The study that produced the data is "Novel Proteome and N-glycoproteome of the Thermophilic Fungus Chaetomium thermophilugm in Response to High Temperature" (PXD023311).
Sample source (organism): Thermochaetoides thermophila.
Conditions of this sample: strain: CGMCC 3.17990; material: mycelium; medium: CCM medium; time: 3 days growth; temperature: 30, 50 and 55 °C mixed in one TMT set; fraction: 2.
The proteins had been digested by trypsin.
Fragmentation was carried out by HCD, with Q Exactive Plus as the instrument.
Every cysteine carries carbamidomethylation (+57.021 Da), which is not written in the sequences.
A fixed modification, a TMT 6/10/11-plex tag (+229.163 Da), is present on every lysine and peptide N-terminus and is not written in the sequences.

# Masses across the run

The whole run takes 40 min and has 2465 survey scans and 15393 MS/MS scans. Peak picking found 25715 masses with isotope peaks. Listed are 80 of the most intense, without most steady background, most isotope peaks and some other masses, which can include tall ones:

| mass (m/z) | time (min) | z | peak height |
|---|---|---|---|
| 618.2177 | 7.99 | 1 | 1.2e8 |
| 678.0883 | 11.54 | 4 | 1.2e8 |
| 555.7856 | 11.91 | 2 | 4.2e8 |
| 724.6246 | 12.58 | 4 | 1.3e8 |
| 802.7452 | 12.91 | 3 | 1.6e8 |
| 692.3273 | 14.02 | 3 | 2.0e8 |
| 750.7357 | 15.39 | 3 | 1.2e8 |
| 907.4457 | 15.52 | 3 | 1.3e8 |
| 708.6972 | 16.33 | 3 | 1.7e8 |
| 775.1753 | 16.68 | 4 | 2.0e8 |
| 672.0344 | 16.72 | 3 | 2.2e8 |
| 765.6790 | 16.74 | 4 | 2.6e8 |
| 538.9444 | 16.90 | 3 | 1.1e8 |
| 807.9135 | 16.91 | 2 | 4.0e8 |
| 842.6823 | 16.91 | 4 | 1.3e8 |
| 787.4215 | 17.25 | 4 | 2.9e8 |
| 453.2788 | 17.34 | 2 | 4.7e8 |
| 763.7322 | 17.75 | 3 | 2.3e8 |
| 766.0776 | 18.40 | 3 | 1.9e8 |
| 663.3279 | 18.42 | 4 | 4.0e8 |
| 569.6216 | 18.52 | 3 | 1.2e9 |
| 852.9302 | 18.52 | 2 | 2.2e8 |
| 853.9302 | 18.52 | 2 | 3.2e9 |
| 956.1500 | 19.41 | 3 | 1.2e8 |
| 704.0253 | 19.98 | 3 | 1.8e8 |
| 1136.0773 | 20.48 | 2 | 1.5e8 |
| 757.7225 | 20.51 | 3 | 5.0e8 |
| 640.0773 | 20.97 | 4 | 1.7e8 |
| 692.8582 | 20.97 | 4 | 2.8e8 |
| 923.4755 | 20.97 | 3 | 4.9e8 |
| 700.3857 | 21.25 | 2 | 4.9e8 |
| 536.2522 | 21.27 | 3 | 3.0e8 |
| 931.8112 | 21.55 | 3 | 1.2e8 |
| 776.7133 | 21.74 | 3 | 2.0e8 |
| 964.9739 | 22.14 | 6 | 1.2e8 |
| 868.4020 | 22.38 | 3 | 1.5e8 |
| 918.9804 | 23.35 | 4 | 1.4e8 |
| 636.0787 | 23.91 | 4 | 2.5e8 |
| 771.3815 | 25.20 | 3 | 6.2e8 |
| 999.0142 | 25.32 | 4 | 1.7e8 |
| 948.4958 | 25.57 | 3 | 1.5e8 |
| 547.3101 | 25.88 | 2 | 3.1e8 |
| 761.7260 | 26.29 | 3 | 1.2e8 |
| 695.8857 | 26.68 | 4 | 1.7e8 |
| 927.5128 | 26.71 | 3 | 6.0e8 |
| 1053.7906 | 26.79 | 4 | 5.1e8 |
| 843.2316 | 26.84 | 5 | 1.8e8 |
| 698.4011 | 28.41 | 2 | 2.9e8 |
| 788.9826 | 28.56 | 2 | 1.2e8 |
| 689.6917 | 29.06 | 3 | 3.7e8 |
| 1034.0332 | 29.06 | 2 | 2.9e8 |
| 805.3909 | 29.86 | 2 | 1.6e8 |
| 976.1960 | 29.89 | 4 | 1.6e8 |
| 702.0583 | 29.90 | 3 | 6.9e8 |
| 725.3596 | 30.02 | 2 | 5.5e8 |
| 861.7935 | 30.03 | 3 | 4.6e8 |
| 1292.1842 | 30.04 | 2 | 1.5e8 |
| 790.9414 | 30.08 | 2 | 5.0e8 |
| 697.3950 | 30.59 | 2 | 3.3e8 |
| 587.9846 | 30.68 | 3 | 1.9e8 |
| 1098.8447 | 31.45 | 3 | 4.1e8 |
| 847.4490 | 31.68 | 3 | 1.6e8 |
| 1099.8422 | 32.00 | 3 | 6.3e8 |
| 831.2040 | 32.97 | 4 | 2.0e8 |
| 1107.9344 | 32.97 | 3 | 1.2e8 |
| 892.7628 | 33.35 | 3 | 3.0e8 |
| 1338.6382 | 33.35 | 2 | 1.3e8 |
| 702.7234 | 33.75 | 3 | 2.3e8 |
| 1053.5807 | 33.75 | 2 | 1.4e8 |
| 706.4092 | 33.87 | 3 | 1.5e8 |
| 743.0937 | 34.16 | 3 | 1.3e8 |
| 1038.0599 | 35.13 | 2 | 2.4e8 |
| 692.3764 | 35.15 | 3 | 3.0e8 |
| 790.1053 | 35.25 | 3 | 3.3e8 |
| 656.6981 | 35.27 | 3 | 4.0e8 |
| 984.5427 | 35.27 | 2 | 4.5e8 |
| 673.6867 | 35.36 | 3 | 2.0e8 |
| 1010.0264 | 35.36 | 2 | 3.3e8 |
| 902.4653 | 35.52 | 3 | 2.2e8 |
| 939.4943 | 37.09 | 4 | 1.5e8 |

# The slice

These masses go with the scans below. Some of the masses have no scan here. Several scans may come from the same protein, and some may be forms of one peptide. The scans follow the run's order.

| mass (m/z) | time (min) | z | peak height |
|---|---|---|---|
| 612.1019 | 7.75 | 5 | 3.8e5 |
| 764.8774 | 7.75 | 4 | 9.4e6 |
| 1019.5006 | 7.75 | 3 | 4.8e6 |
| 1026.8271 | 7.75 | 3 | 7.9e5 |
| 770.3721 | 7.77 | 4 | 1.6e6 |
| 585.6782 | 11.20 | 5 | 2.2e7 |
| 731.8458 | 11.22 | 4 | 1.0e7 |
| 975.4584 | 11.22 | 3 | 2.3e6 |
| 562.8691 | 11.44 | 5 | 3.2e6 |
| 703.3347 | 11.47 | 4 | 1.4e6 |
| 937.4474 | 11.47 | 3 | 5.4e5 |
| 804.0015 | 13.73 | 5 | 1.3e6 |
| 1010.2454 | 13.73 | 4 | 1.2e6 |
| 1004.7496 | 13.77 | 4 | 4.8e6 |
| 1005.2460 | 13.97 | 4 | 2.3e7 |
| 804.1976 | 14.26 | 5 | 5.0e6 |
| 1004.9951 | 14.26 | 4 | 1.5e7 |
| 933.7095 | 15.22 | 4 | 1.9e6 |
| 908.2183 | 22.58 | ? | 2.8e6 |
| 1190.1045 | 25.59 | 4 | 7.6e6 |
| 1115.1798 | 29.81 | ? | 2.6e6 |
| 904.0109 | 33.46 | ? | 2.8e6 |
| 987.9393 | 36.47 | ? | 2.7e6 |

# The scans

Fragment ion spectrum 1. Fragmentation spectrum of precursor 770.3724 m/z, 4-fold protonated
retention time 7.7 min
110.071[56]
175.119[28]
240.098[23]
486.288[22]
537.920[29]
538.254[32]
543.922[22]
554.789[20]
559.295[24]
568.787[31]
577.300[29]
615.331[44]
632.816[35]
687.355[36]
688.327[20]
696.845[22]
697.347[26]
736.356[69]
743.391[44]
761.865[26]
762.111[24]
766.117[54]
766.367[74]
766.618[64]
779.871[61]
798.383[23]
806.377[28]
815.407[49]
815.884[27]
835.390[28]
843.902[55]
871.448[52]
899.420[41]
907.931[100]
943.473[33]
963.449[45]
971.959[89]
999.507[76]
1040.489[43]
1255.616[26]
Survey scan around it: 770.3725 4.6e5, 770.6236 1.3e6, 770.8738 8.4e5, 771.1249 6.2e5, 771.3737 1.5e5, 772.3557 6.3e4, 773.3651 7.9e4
First choice: none found

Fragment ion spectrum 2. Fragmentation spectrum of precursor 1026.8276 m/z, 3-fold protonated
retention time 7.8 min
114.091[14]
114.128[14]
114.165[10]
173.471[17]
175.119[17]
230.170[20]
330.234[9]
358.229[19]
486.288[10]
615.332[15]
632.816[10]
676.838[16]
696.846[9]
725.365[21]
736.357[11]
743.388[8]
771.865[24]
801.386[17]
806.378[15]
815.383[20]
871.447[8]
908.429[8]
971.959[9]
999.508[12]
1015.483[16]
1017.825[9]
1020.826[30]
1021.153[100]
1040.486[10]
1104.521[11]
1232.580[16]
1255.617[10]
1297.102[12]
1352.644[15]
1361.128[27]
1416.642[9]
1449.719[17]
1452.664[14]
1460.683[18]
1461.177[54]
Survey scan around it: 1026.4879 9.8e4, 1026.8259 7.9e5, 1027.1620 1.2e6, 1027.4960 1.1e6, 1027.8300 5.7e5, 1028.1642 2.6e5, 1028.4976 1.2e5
First choice: unassigned

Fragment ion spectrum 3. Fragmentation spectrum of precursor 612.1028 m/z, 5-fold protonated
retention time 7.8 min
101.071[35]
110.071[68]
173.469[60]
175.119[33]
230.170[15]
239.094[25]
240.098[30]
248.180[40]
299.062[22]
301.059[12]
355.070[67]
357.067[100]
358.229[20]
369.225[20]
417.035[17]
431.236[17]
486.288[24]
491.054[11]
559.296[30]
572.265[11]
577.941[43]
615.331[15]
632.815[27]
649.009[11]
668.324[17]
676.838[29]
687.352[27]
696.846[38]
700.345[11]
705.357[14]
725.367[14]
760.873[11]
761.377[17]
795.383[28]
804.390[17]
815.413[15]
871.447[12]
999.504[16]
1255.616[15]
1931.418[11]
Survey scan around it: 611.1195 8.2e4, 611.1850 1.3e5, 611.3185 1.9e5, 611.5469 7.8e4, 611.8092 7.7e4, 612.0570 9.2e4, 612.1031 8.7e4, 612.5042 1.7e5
First choice: QQEQQQHQQQSPPPSQQQQQQQR 99%
Protein: Mitochondrial respiratory chain complexes assembly protein rca1-like protein (CTHT_0029080, G0S820, Chaetomium thermophilum)
Labelled peaks: 101.071 immonium Q | 110.071 immonium H | 175.119 y1 | 230.170 whole tag | 358.229 b1 | 431.236 y3 | 486.288 b2 | 559.296 y4 | 615.331 b3 | 632.815 b8++ | 668.324 y11-NH3++ | 676.838 y11++ | 687.352 y5 | 696.846 b9++ | 725.367 y12++ | 760.873 b10++ | 761.377 b10++ isotope | 795.383 b11-H2O++ | 804.390 b11++ | 815.413 y6 | 871.447 b5 | 999.504 b6 | 1255.616 y10

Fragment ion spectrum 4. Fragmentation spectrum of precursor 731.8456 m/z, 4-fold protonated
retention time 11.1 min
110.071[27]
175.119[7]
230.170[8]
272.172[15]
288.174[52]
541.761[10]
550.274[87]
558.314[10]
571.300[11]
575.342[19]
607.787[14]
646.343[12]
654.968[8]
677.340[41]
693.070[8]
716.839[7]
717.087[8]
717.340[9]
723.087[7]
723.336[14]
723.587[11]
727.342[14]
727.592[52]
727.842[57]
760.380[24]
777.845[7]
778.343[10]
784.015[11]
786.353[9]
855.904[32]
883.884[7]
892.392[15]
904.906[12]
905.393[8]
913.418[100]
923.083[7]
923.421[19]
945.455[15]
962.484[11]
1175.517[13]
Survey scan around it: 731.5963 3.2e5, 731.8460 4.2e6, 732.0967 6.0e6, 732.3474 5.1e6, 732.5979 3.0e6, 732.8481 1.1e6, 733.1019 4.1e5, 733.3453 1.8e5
First choice: NSTNNPQRPDQNDDHGSQDFRPR 90%
Protein: Mitochondrial respiratory chain complexes assembly protein rca1-like protein (CTHT_0029080, G0S820, Chaetomium thermophilum)
Labelled peaks: 110.071 immonium H | 175.119 y1 | 230.170 whole tag | 272.172 y2 | 288.174 y4++ | 541.761 y9-NH3++ | 550.274 y9++ | 558.314 y4-NH3 | 571.300 b8++ | 575.342 y4 | 607.787 y10++ | 646.343 b4 | 654.968 b15+++ | 677.340 b10++ | 727.342 p-H2O++++ | 727.592 p-NH3++++ | 727.842 p-NH3++++ isotope | 760.380 b5 | 777.845 y13-NH3++ | 778.343 y13-NH3++ isotope | 784.015 b19+++ | 786.353 y13++ | 855.904 b13++ | 883.884 y15-NH3++ | 892.392 y15++ | 904.906 b14-NH3++ | 913.418 b14++ | 945.455 y8-NH3 | 962.484 y8 | 1175.517 b19++

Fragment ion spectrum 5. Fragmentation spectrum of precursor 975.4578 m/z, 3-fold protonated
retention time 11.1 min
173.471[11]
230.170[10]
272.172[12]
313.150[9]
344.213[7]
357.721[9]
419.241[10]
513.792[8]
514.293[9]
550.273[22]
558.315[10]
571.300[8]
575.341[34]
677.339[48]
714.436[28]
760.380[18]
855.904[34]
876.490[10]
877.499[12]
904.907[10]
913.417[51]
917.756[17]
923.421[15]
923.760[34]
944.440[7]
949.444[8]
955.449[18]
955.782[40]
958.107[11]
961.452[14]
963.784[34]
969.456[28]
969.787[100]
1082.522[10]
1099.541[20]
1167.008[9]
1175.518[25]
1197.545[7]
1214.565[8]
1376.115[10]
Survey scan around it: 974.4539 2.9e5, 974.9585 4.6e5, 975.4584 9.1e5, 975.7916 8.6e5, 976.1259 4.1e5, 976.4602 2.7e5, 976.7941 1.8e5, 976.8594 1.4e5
The same neutral mass as scan 4, in a different charge state and at about the same time. Recurring here: that scan's b8++, b10++, b13++, b14++, b19++, y2, y4 and y9++.
First choice: NSTNNPQRPDQNDDHGSQDFRPR 90%
Protein: Mitochondrial respiratory chain complexes assembly protein rca1-like protein (CTHT_0029080, G0S820, Chaetomium thermophilum)
Labelled peaks: 230.170 whole tag | 272.172 y2 | 344.213 b1 | 550.273 y9++ | 558.315 y4-NH3 | 571.300 b8++ | 575.341 y4 | 677.339 b10++ | 760.380 b5 | 855.904 b13++ | 904.907 b14-NH3++ | 913.417 b14++ | 969.456 p-H2O+++ | 969.787 p-NH3+++ | 1082.522 y9-NH3 | 1099.541 y9 | 1167.008 b19-NH3++ | 1175.518 b19++ | 1197.545 y10-NH3 | 1214.565 y10

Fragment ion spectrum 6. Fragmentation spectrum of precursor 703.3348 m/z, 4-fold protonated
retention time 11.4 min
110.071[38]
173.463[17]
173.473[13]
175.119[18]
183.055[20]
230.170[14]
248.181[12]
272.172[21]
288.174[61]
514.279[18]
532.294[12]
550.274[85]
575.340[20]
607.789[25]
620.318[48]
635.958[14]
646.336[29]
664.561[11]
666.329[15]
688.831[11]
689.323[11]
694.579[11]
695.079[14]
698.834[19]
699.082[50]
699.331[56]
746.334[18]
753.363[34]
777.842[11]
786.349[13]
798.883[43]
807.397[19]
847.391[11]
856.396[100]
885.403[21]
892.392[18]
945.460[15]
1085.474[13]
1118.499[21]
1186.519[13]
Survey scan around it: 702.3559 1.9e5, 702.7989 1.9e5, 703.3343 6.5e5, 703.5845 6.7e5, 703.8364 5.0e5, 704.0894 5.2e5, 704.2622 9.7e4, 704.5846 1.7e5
Against scan 5, the neutral mass is about 114.04 Da lighter. The peaks in common include scan 5's y2, y4 and y9++. Shifted by that mass, divided by the ion's charge: scan 5's b5 to 646.336 (b4 here), b8++ to 514.279 (b7++ here), b10++ to 620.318 (b9++ here), b13++ to 798.883 (b12++ here), b14++ to 856.396 (b13++ here).
First choice: STNNPQRPDQNDDHGSQDFRPR 90%
Protein: Mitochondrial respiratory chain complexes assembly protein rca1-like protein (CTHT_0029080, G0S820, Chaetomium thermophilum)
Labelled peaks: 110.071 immonium H | 175.119 y1 | 230.170 whole tag | 272.172 y2 | 288.174 y4++ | 514.279 b7++ | 532.294 b3 | 550.274 y9++ | 575.340 y4 | 607.789 y10++ | 620.318 b9++ | 635.958 b15+++ | 646.336 b4 | 698.834 p-H2O++++ | 699.082 p-NH3++++ | 699.331 p-NH3++++ isotope | 777.842 y13-NH3++ | 786.349 y13++ | 798.883 b12++ | 847.391 b13-H2O++ | 856.396 b13++ | 892.392 y15++ | 945.460 y8-NH3 | 1118.499 b18++

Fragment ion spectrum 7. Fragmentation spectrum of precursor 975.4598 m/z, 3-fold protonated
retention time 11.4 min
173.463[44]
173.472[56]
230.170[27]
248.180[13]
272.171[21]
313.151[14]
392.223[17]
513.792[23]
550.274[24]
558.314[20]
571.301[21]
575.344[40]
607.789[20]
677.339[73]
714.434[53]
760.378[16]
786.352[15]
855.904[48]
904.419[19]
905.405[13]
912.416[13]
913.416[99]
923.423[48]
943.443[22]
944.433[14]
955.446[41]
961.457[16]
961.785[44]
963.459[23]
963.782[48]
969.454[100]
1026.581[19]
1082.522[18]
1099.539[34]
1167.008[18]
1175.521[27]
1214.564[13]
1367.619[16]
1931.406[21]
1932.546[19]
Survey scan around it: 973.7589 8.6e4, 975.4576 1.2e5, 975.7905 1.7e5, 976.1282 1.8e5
The same neutral mass as scan 4, in a different charge state and at about the same time. Shared peaks include scan 4's b13++, b14++, b19++, y2, y4, y9++, y10++ and y13++.
First choice: NSTNNPQRPDQNDDHGSQDFRPR 90%
Protein: Mitochondrial respiratory chain complexes assembly protein rca1-like protein (CTHT_0029080, G0S820, Chaetomium thermophilum)
Labelled peaks: 230.170 whole tag | 272.171 y2 | 550.274 y9++ | 558.314 y4-NH3 | 571.301 b8++ | 575.344 y4 | 607.789 y10++ | 677.339 b10++ | 760.378 b5 | 786.352 y13++ | 855.904 b13++ | 904.419 b14-H2O++ | 913.416 b14++ | 969.454 p-H2O+++ | 1082.522 y9-NH3 | 1099.539 y9 | 1167.008 b19-NH3++ | 1175.521 b19++ | 1214.564 y10

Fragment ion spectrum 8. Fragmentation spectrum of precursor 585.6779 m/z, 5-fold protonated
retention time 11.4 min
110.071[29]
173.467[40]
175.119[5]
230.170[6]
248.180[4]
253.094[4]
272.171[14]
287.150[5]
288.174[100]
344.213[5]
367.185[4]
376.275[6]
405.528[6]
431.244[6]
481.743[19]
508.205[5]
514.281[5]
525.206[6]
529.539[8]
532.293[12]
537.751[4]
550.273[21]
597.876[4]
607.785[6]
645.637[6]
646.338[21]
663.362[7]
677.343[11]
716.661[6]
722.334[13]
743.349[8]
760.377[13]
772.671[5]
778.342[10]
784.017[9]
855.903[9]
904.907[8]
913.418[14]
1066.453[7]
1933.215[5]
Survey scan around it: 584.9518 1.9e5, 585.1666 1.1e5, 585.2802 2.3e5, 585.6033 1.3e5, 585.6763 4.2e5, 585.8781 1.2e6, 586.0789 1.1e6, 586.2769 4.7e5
Same neutral mass as scan 4, at another charge and at about the same time. The peaks in common include scan 4's b13++, b14++, b19+++, y1, y2, y4++, y9++ and y10++.
First choice: NSTNNPQRPDQNDDHGSQDFRPR 99%
Protein: Mitochondrial respiratory chain complexes assembly protein rca1-like protein (CTHT_0029080, G0S820, Chaetomium thermophilum)
Labelled peaks: 110.071 immonium H | 175.119 y1 | 230.170 whole tag | 253.094 internal DH | 272.171 y2 | 288.174 y4++ | 344.213 b1 | 367.185 y9+++ | 405.528 y10+++ | 431.244 b2 | 481.743 y8++ | 514.281 b3-H2O | 532.293 b3 | 550.273 y9++ | 607.785 y10++ | 646.338 b4 | 677.343 b10++ | 743.349 b5-NH3 | 760.377 b5 | 784.017 b19+++ | 855.903 b13++ | 904.907 b14-NH3++ | 913.418 b14++

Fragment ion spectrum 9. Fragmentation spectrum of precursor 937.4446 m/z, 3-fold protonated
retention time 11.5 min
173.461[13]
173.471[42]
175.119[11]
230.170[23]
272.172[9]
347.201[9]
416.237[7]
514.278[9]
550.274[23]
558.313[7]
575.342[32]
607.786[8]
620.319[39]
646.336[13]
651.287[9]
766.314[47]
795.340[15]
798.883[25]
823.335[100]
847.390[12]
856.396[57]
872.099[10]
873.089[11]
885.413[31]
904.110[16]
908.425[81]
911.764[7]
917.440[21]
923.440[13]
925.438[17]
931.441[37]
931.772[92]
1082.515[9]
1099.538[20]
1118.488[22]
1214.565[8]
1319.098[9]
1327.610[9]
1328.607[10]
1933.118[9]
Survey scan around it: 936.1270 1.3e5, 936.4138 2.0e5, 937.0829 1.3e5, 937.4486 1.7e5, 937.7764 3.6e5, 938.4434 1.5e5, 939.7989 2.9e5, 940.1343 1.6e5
The same neutral mass as scan 6, at another charge and at about the same time. Shared peaks include that scan's b12++, b13++, b18++, y1, y2, y4, y9++ and y10++.
First choice: STNNPQRPDQNDDHGSQDFRPR 90%
Protein: Mitochondrial respiratory chain complexes assembly protein rca1-like protein (CTHT_0029080, G0S820, Chaetomium thermophilum)
Labelled peaks: 175.119 y1 | 230.170 whole tag | 272.172 y2 | 514.278 b7++ | 550.274 y9++ | 558.313 y4-NH3 | 575.342 y4 | 607.786 y10++ | 620.319 b9++ | 646.336 b4 | 798.883 b12++ | 847.390 b13-H2O++ | 856.396 b13++ | 931.441 p-H2O+++ | 931.772 p-NH3+++ | 1082.515 y9-NH3 | 1099.538 y9 | 1118.488 b18++ | 1214.565 y10

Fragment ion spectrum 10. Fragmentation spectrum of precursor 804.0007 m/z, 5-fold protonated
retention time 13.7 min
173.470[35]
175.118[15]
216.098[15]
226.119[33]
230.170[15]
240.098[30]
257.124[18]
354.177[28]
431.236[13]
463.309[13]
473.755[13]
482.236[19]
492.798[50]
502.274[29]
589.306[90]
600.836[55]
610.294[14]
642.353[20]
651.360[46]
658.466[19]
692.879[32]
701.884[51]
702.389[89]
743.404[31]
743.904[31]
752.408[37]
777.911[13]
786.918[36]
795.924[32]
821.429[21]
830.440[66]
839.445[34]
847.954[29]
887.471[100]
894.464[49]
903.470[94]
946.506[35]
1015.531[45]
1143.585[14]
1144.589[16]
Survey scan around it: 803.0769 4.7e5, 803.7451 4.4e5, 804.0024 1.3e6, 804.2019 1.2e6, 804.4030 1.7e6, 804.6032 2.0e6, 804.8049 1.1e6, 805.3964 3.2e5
First choice: AKPNDSETTTSSQPQQQQSQDQQQGQLSAQQR 99%
Protein: Mitochondrial respiratory chain complexes assembly protein rca1-like protein (CTHT_0029080, G0S820, Chaetomium thermophilum)
Labelled peaks: 175.118 y1 | 216.098 internal SQ | 226.119 internal QP | 230.170 whole tag | 257.124 internal QQ | 354.177 internal QPQ | 431.236 y3 | 482.236 internal QPQQ | 492.798 b5++ | 502.274 y4 | 589.306 y5 | 600.836 b7++ | 610.294 internal PQQQQ | 642.353 b8-H2O++ | 651.360 b8++ | 658.466 b2 | 692.879 b9-H2O++ | 701.884 b9++ | 702.389 y6 | 743.404 b10-H2O++ | 743.904 b10-H2O++ isotope | 752.408 b10++ | 786.918 b11-H2O++ | 795.924 b11++ | 839.445 b12++ | 887.471 y8 | 894.464 b13-H2O++ | 903.470 b13++ | 1015.531 y9 | 1143.585 y10 | 1144.589 y10 isotope

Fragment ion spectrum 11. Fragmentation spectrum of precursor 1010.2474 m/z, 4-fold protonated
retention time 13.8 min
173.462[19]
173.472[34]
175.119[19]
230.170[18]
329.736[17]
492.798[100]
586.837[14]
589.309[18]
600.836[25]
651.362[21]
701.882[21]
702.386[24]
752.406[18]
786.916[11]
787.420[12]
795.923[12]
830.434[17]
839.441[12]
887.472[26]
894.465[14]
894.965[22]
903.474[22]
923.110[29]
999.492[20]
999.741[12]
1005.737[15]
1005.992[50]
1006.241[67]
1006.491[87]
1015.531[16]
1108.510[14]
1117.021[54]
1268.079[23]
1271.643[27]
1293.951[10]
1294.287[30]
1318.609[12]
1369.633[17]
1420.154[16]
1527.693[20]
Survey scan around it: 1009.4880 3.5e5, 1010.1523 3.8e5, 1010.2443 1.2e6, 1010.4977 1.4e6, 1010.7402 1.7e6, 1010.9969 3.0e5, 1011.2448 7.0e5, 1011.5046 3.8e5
Compared with scan 10, the neutral mass is about 21.99 Da heavier. Recurring here: scan 10's b11++, b12++, b13++, y1, y5, y6, y8 and y9.
First choice: AKPNDSETTTSSQPQQQQSQDQQQGQLSAQQR and a sodium ion in place of a proton (+21.982 Da), position not fixed by the fragments 90%
Protein: Mitochondrial respiratory chain complexes assembly protein rca1-like protein (CTHT_0029080, G0S820, Chaetomium thermophilum)
Labelled peaks: 175.119 y1 | 230.170 whole tag | 329.736 b2++ | 492.798 b5++ | 589.309 y5 | 600.836 b7++ | 651.362 b8++ | 701.882 b9++ | 702.386 y6 | 752.406 b10++ | 786.916 b11-H2O++ | 787.420 b11-H2O++ isotope | 795.923 b11++ | 839.441 b12++ | 887.472 y8 | 894.465 b13-H2O++ | 894.965 b13-NH3++ | 903.474 b13++ | 1005.737 p-H2O++++ | 1005.992 p-NH3++++ | 1006.241 p-NH3++++ isotope | 1006.491 p-NH3++++ 2nd isotope | 1015.531 y9 | 1108.510 y19-NH3++ | 1117.021 y19++ | 1268.079 y22++ | 1271.643 y11 | 1318.609 y23++ | 1527.693 y27++

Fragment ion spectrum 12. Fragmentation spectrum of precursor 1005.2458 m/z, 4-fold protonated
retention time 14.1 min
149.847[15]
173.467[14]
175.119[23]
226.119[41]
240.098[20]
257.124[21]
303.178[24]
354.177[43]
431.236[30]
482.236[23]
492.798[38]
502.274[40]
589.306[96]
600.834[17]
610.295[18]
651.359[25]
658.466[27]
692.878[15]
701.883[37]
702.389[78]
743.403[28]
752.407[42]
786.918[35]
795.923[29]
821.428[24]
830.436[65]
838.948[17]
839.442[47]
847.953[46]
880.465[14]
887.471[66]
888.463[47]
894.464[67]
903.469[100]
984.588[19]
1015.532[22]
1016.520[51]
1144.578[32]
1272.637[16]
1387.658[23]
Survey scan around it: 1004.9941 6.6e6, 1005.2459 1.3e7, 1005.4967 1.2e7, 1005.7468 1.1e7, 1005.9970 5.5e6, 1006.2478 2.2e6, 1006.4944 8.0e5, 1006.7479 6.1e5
First choice: AKPNDSETTTSSQPQQQQSQDQQQ(+0.98)GQLSAQQR via the M+1 peak 50%; or AKPNDSETTTSSQPQ(+0.98)QQQSQDQQ(+0.98)QGQLSAQQR 10%
Protein: Mitochondrial respiratory chain complexes assembly protein rca1-like protein (CTHT_0029080, G0S820, Chaetomium thermophilum), if the peptide is right
Labelled peaks for the leading candidate: 175.119 y1 | 226.119 internal QP | 257.124 internal QQ | 303.178 y2 | 354.177 internal QPQ | 431.236 y3 | 482.236 internal QPQQ | 492.798 b5++ | 502.274 y4 | 589.306 y5 | 600.834 b7++ | 610.295 internal PQQQQ | 651.359 b8++ | 658.466 b2 | 692.878 b9-H2O++ | 701.883 b9++ | 702.389 y6 | 743.403 b10-H2O++ | 752.407 b10++ | 786.918 b11-H2O++ | 795.923 b11++ | 839.442 b12++ | 887.471 y8 | 894.464 b13-H2O++ | 903.469 b13++ | 984.588 b5 | 1016.520 y9 | 1144.578 y10 | 1272.637 y11 | 1387.658 y12

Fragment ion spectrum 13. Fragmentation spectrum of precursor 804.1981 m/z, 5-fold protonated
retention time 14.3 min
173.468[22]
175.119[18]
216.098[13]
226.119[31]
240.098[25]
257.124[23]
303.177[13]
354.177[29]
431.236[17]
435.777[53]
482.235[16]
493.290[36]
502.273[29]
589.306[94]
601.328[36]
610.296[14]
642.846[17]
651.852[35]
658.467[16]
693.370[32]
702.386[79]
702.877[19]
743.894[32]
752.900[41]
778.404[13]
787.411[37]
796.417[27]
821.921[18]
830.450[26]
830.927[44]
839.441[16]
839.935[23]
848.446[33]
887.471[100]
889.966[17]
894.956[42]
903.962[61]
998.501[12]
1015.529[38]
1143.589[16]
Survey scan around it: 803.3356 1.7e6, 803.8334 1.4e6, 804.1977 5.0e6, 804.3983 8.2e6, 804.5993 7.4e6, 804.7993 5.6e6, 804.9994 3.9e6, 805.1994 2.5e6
Compared with scan 10, the neutral mass is about 0.99 Da heavier. Recurring here: that scan's y1, y3, y4, y5, y6, y8, y9 and y10. Shifted by that mass, divided by the ion's charge: scan 10's b5++ to 493.290, b7++ to 601.328, b8++ to 651.852, b10++ to 752.900, b11++ to 796.417.
First choice: AKPN(+0.98)DSETTTSSQPQQQQSQDQQQGQLSAQQR 95%
Protein: Mitochondrial respiratory chain complexes assembly protein rca1-like protein (CTHT_0029080, G0S820, Chaetomium thermophilum)
Labelled peaks: 175.119 y1 | 216.098 internal SQ | 226.119 internal QP | 257.124 internal QQ | 303.177 y2 | 354.177 internal QPQ | 431.236 y3 | 435.777 b4++ | 482.235 internal QPQQ | 493.290 b5++ | 502.273 y4 | 589.306 y5 | 601.328 b7++ | 610.296 internal PQQQQ | 642.846 b8-H2O++ | 651.852 b8++ | 658.467 b2 | 693.370 b9-H2O++ | 702.386 y6 | 743.894 b10-H2O++ | 752.900 b10++ | 787.411 b11-H2O++ | 796.417 b11++ | 830.450 y7 | 830.927 b12-H2O++ | 839.935 b12++ | 887.471 y8 | 894.956 b13-H2O++ | 903.962 b13++ | 998.501 y9-NH3 | 1015.529 y9 | 1143.589 y10

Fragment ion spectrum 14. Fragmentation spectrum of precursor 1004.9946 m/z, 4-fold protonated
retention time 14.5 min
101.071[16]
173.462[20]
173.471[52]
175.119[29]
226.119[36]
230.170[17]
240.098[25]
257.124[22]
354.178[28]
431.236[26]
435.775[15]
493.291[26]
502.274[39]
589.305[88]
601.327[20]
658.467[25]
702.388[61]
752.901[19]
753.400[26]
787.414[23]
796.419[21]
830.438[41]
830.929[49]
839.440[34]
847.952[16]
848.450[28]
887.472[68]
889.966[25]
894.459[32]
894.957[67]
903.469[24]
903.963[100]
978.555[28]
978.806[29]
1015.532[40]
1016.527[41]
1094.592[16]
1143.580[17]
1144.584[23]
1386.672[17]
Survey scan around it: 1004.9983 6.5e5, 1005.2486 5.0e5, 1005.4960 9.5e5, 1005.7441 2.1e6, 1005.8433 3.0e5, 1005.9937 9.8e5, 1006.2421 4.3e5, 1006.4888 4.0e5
Same neutral mass as scan 13, at another charge and at about the same time. Recurring here: scan 13's y3, y4, y5, y6, y7, y8, y9 and y10.
First choice: AKPN(+0.98)DSETTTSSQPQQQQSQDQQQGQLSAQQR 95%
Protein: Mitochondrial respiratory chain complexes assembly protein rca1-like protein (CTHT_0029080, G0S820, Chaetomium thermophilum)
Labelled peaks: 101.071 immonium Q | 175.119 y1 | 226.119 internal QP | 230.170 whole tag | 257.124 internal QQ | 354.178 internal QPQ | 431.236 y3 | 435.775 b4++ | 493.291 b5++ | 502.274 y4 | 589.305 y5 | 601.327 b7++ | 658.467 b2 | 702.388 y6 | 752.901 b10++ | 753.400 b10++ isotope | 787.414 b11-H2O++ | 796.419 b11++ | 830.438 y7 | 830.929 b12-H2O++ | 887.472 y8 | 894.957 b13-H2O++ | 903.963 b13++ | 1015.532 y9 | 1016.527 b15++ | 1143.580 y10 | 1144.584 b17++ | 1386.672 y12

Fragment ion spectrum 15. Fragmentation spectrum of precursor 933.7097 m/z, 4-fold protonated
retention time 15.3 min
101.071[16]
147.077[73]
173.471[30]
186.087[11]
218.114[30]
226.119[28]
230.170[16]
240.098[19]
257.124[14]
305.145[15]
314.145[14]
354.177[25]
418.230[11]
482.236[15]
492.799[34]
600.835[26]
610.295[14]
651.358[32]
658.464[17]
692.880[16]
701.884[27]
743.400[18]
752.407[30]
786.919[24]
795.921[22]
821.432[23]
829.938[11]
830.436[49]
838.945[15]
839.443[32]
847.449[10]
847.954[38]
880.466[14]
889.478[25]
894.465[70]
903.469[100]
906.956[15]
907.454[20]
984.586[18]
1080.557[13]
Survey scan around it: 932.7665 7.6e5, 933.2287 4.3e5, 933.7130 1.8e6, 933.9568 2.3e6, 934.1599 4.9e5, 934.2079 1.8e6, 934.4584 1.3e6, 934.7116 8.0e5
Relative to scan 10, this peptide measures about 284.16 Da lighter. Shared peaks include that scan's b5++, b7++, b8++, b9++, b10++, b11++, b12++ and b13++. Moved by the same mass: scan 10's y3 to 147.077 (y1 here), y4 to 218.114 (y2 here), y5 to 305.145 (y3 here), y6 to 418.230 (y4 here).
First choice: AKPNDSETTTSSQPQQQQSQDQQQGQLSAQ 90%
Protein: Mitochondrial respiratory chain complexes assembly protein rca1-like protein (CTHT_0029080, G0S820, Chaetomium thermophilum)
Labelled peaks: 101.071 immonium Q | 147.077 y1 | 186.087 internal QG | 218.114 y2 | 226.119 internal QP | 230.170 whole tag | 257.124 internal QQ | 305.145 y3 | 314.145 internal QQG | 354.177 internal QPQ | 418.230 y4 | 482.236 internal QPQQ | 492.799 b5++ | 600.835 b7++ | 610.295 internal PQQQQ | 651.358 b8++ | 658.464 b2 | 692.880 b9-H2O++ | 701.884 b9++ | 743.400 b10-H2O++ | 752.407 b10++ | 786.919 b11-H2O++ | 795.921 b11++ | 830.436 b12-H2O++ | 839.443 b12++ | 894.465 b13-H2O++ | 903.469 b13++ | 984.586 b5

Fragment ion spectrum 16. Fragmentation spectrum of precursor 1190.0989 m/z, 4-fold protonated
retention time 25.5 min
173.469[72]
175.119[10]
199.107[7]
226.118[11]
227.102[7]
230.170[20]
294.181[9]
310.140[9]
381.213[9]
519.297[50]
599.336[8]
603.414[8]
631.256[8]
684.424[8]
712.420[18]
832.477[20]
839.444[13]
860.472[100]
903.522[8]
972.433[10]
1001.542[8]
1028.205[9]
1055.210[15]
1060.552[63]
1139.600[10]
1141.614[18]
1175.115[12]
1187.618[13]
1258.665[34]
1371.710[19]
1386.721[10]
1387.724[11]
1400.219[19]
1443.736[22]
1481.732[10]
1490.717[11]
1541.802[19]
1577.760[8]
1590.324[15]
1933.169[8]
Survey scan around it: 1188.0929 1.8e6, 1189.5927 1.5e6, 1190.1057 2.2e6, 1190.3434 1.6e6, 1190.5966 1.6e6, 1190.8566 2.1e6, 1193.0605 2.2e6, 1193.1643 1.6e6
First choice: STTPPFPTESTDSPPVSGPEPAAFEEQKPQEEGNEAKR via the M+1 peak 90%
Protein: Mitochondrial respiratory chain complexes assembly protein rca1-like protein (CTHT_0029080, G0S820, Chaetomium thermophilum)
Labelled peaks: 175.119 y1 | 199.107 internal TP | 226.118 internal PQ | 227.102 internal PE | 230.170 whole tag | 294.181 internal PPV | 381.213 internal SPPV | 519.297 b3 | 603.414 y3 | 631.256 internal PTESTD | 712.420 internal EQKP | 832.477 a6 | 839.444 y18+++ | 860.472 b6 | 903.522 y6 | 1028.205 y24+++ | 1060.552 y25+++ | 1187.618 b9 | 1258.665 y18++ | 1371.710 y20++ | 1386.721 y10 | 1387.724 y10 isotope | 1400.219 y21++ | 1443.736 y22++ | 1490.717 b12 | 1541.802 y24++ | 1577.760 b13 | 1590.324 y25++

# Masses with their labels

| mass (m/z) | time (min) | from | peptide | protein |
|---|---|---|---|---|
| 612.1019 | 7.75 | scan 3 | QQEQQQHQQQSPPPSQQQQQQQR | Mitochondrial respiratory chain complexes assembly protein rca1-like protein (G0S820) |
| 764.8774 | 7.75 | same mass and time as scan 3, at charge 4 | QQEQQQHQQQSPPPSQQQQQQQR | Mitochondrial respiratory chain complexes assembly protein rca1-like protein (G0S820) |
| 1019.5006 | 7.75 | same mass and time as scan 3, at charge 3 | QQEQQQHQQQSPPPSQQQQQQQR | Mitochondrial respiratory chain complexes assembly protein rca1-like protein (G0S820) |
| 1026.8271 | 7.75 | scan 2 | unknown | - |
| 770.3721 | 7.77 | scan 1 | unknown | - |
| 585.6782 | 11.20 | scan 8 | NSTNNPQRPDQNDDHGSQDFRPR | Mitochondrial respiratory chain complexes assembly protein rca1-like protein (G0S820) |
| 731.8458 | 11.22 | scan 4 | NSTNNPQRPDQNDDHGSQDFRPR | Mitochondrial respiratory chain complexes assembly protein rca1-like protein (G0S820) |
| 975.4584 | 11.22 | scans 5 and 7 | NSTNNPQRPDQNDDHGSQDFRPR | Mitochondrial respiratory chain complexes assembly protein rca1-like protein (G0S820) |
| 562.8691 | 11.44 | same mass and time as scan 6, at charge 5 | STNNPQRPDQNDDHGSQDFRPR | Mitochondrial respiratory chain complexes assembly protein rca1-like protein (G0S820) |
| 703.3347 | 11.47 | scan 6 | STNNPQRPDQNDDHGSQDFRPR | Mitochondrial respiratory chain complexes assembly protein rca1-like protein (G0S820) |
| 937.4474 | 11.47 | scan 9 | STNNPQRPDQNDDHGSQDFRPR | Mitochondrial respiratory chain complexes assembly protein rca1-like protein (G0S820) |
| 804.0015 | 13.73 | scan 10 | AKPNDSETTTSSQPQQQQSQDQQQGQLSAQQR | Mitochondrial respiratory chain complexes assembly protein rca1-like protein (G0S820) |
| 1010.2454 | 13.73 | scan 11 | AKPNDSETTTSSQPQQQQSQDQQQGQLSAQQR plus a sodium ion in place of a proton (+21.982 Da), site not determined | Mitochondrial respiratory chain complexes assembly protein rca1-like protein (G0S820) |
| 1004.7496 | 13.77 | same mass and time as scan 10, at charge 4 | AKPNDSETTTSSQPQQQQSQDQQQGQLSAQQR | Mitochondrial respiratory chain complexes assembly protein rca1-like protein (G0S820) |
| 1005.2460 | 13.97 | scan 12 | AKPNDSETTTSSQPQQQQSQDQQQ(+0.98)GQLSAQQR via the M+1 peak (uncertain) | Mitochondrial respiratory chain complexes assembly protein rca1-like protein (G0S820), if the peptide is right |
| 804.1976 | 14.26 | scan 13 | AKPN(+0.98)DSETTTSSQPQQQQSQDQQQGQLSAQQR | Mitochondrial respiratory chain complexes assembly protein rca1-like protein (G0S820) |
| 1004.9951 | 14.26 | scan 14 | AKPN(+0.98)DSETTTSSQPQQQQSQDQQQGQLSAQQR | Mitochondrial respiratory chain complexes assembly protein rca1-like protein (G0S820) |
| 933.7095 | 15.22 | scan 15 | AKPNDSETTTSSQPQQQQSQDQQQGQLSAQ | Mitochondrial respiratory chain complexes assembly protein rca1-like protein (G0S820) |
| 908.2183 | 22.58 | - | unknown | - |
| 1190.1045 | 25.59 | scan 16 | STTPPFPTESTDSPPVSGPEPAAFEEQKPQEEGNEAKR via the M+1 peak | Mitochondrial respiratory chain complexes assembly protein rca1-like protein (G0S820) |
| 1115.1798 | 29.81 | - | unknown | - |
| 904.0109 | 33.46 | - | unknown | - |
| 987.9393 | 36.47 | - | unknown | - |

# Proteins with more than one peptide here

- Scans 3, 4, 5, 6, 7, 8, 9, 10, 11, 13, 14, 15 and 16: 6 peptides of Mitochondrial respiratory chain complexes assembly protein rca1-like protein (CTHT_0029080, G0S820, Chaetomium thermophilum). These scans cover residues 47-69, 170-201, 231-253 and 916-953 of its 953 residues. Scan 12 may belong here too.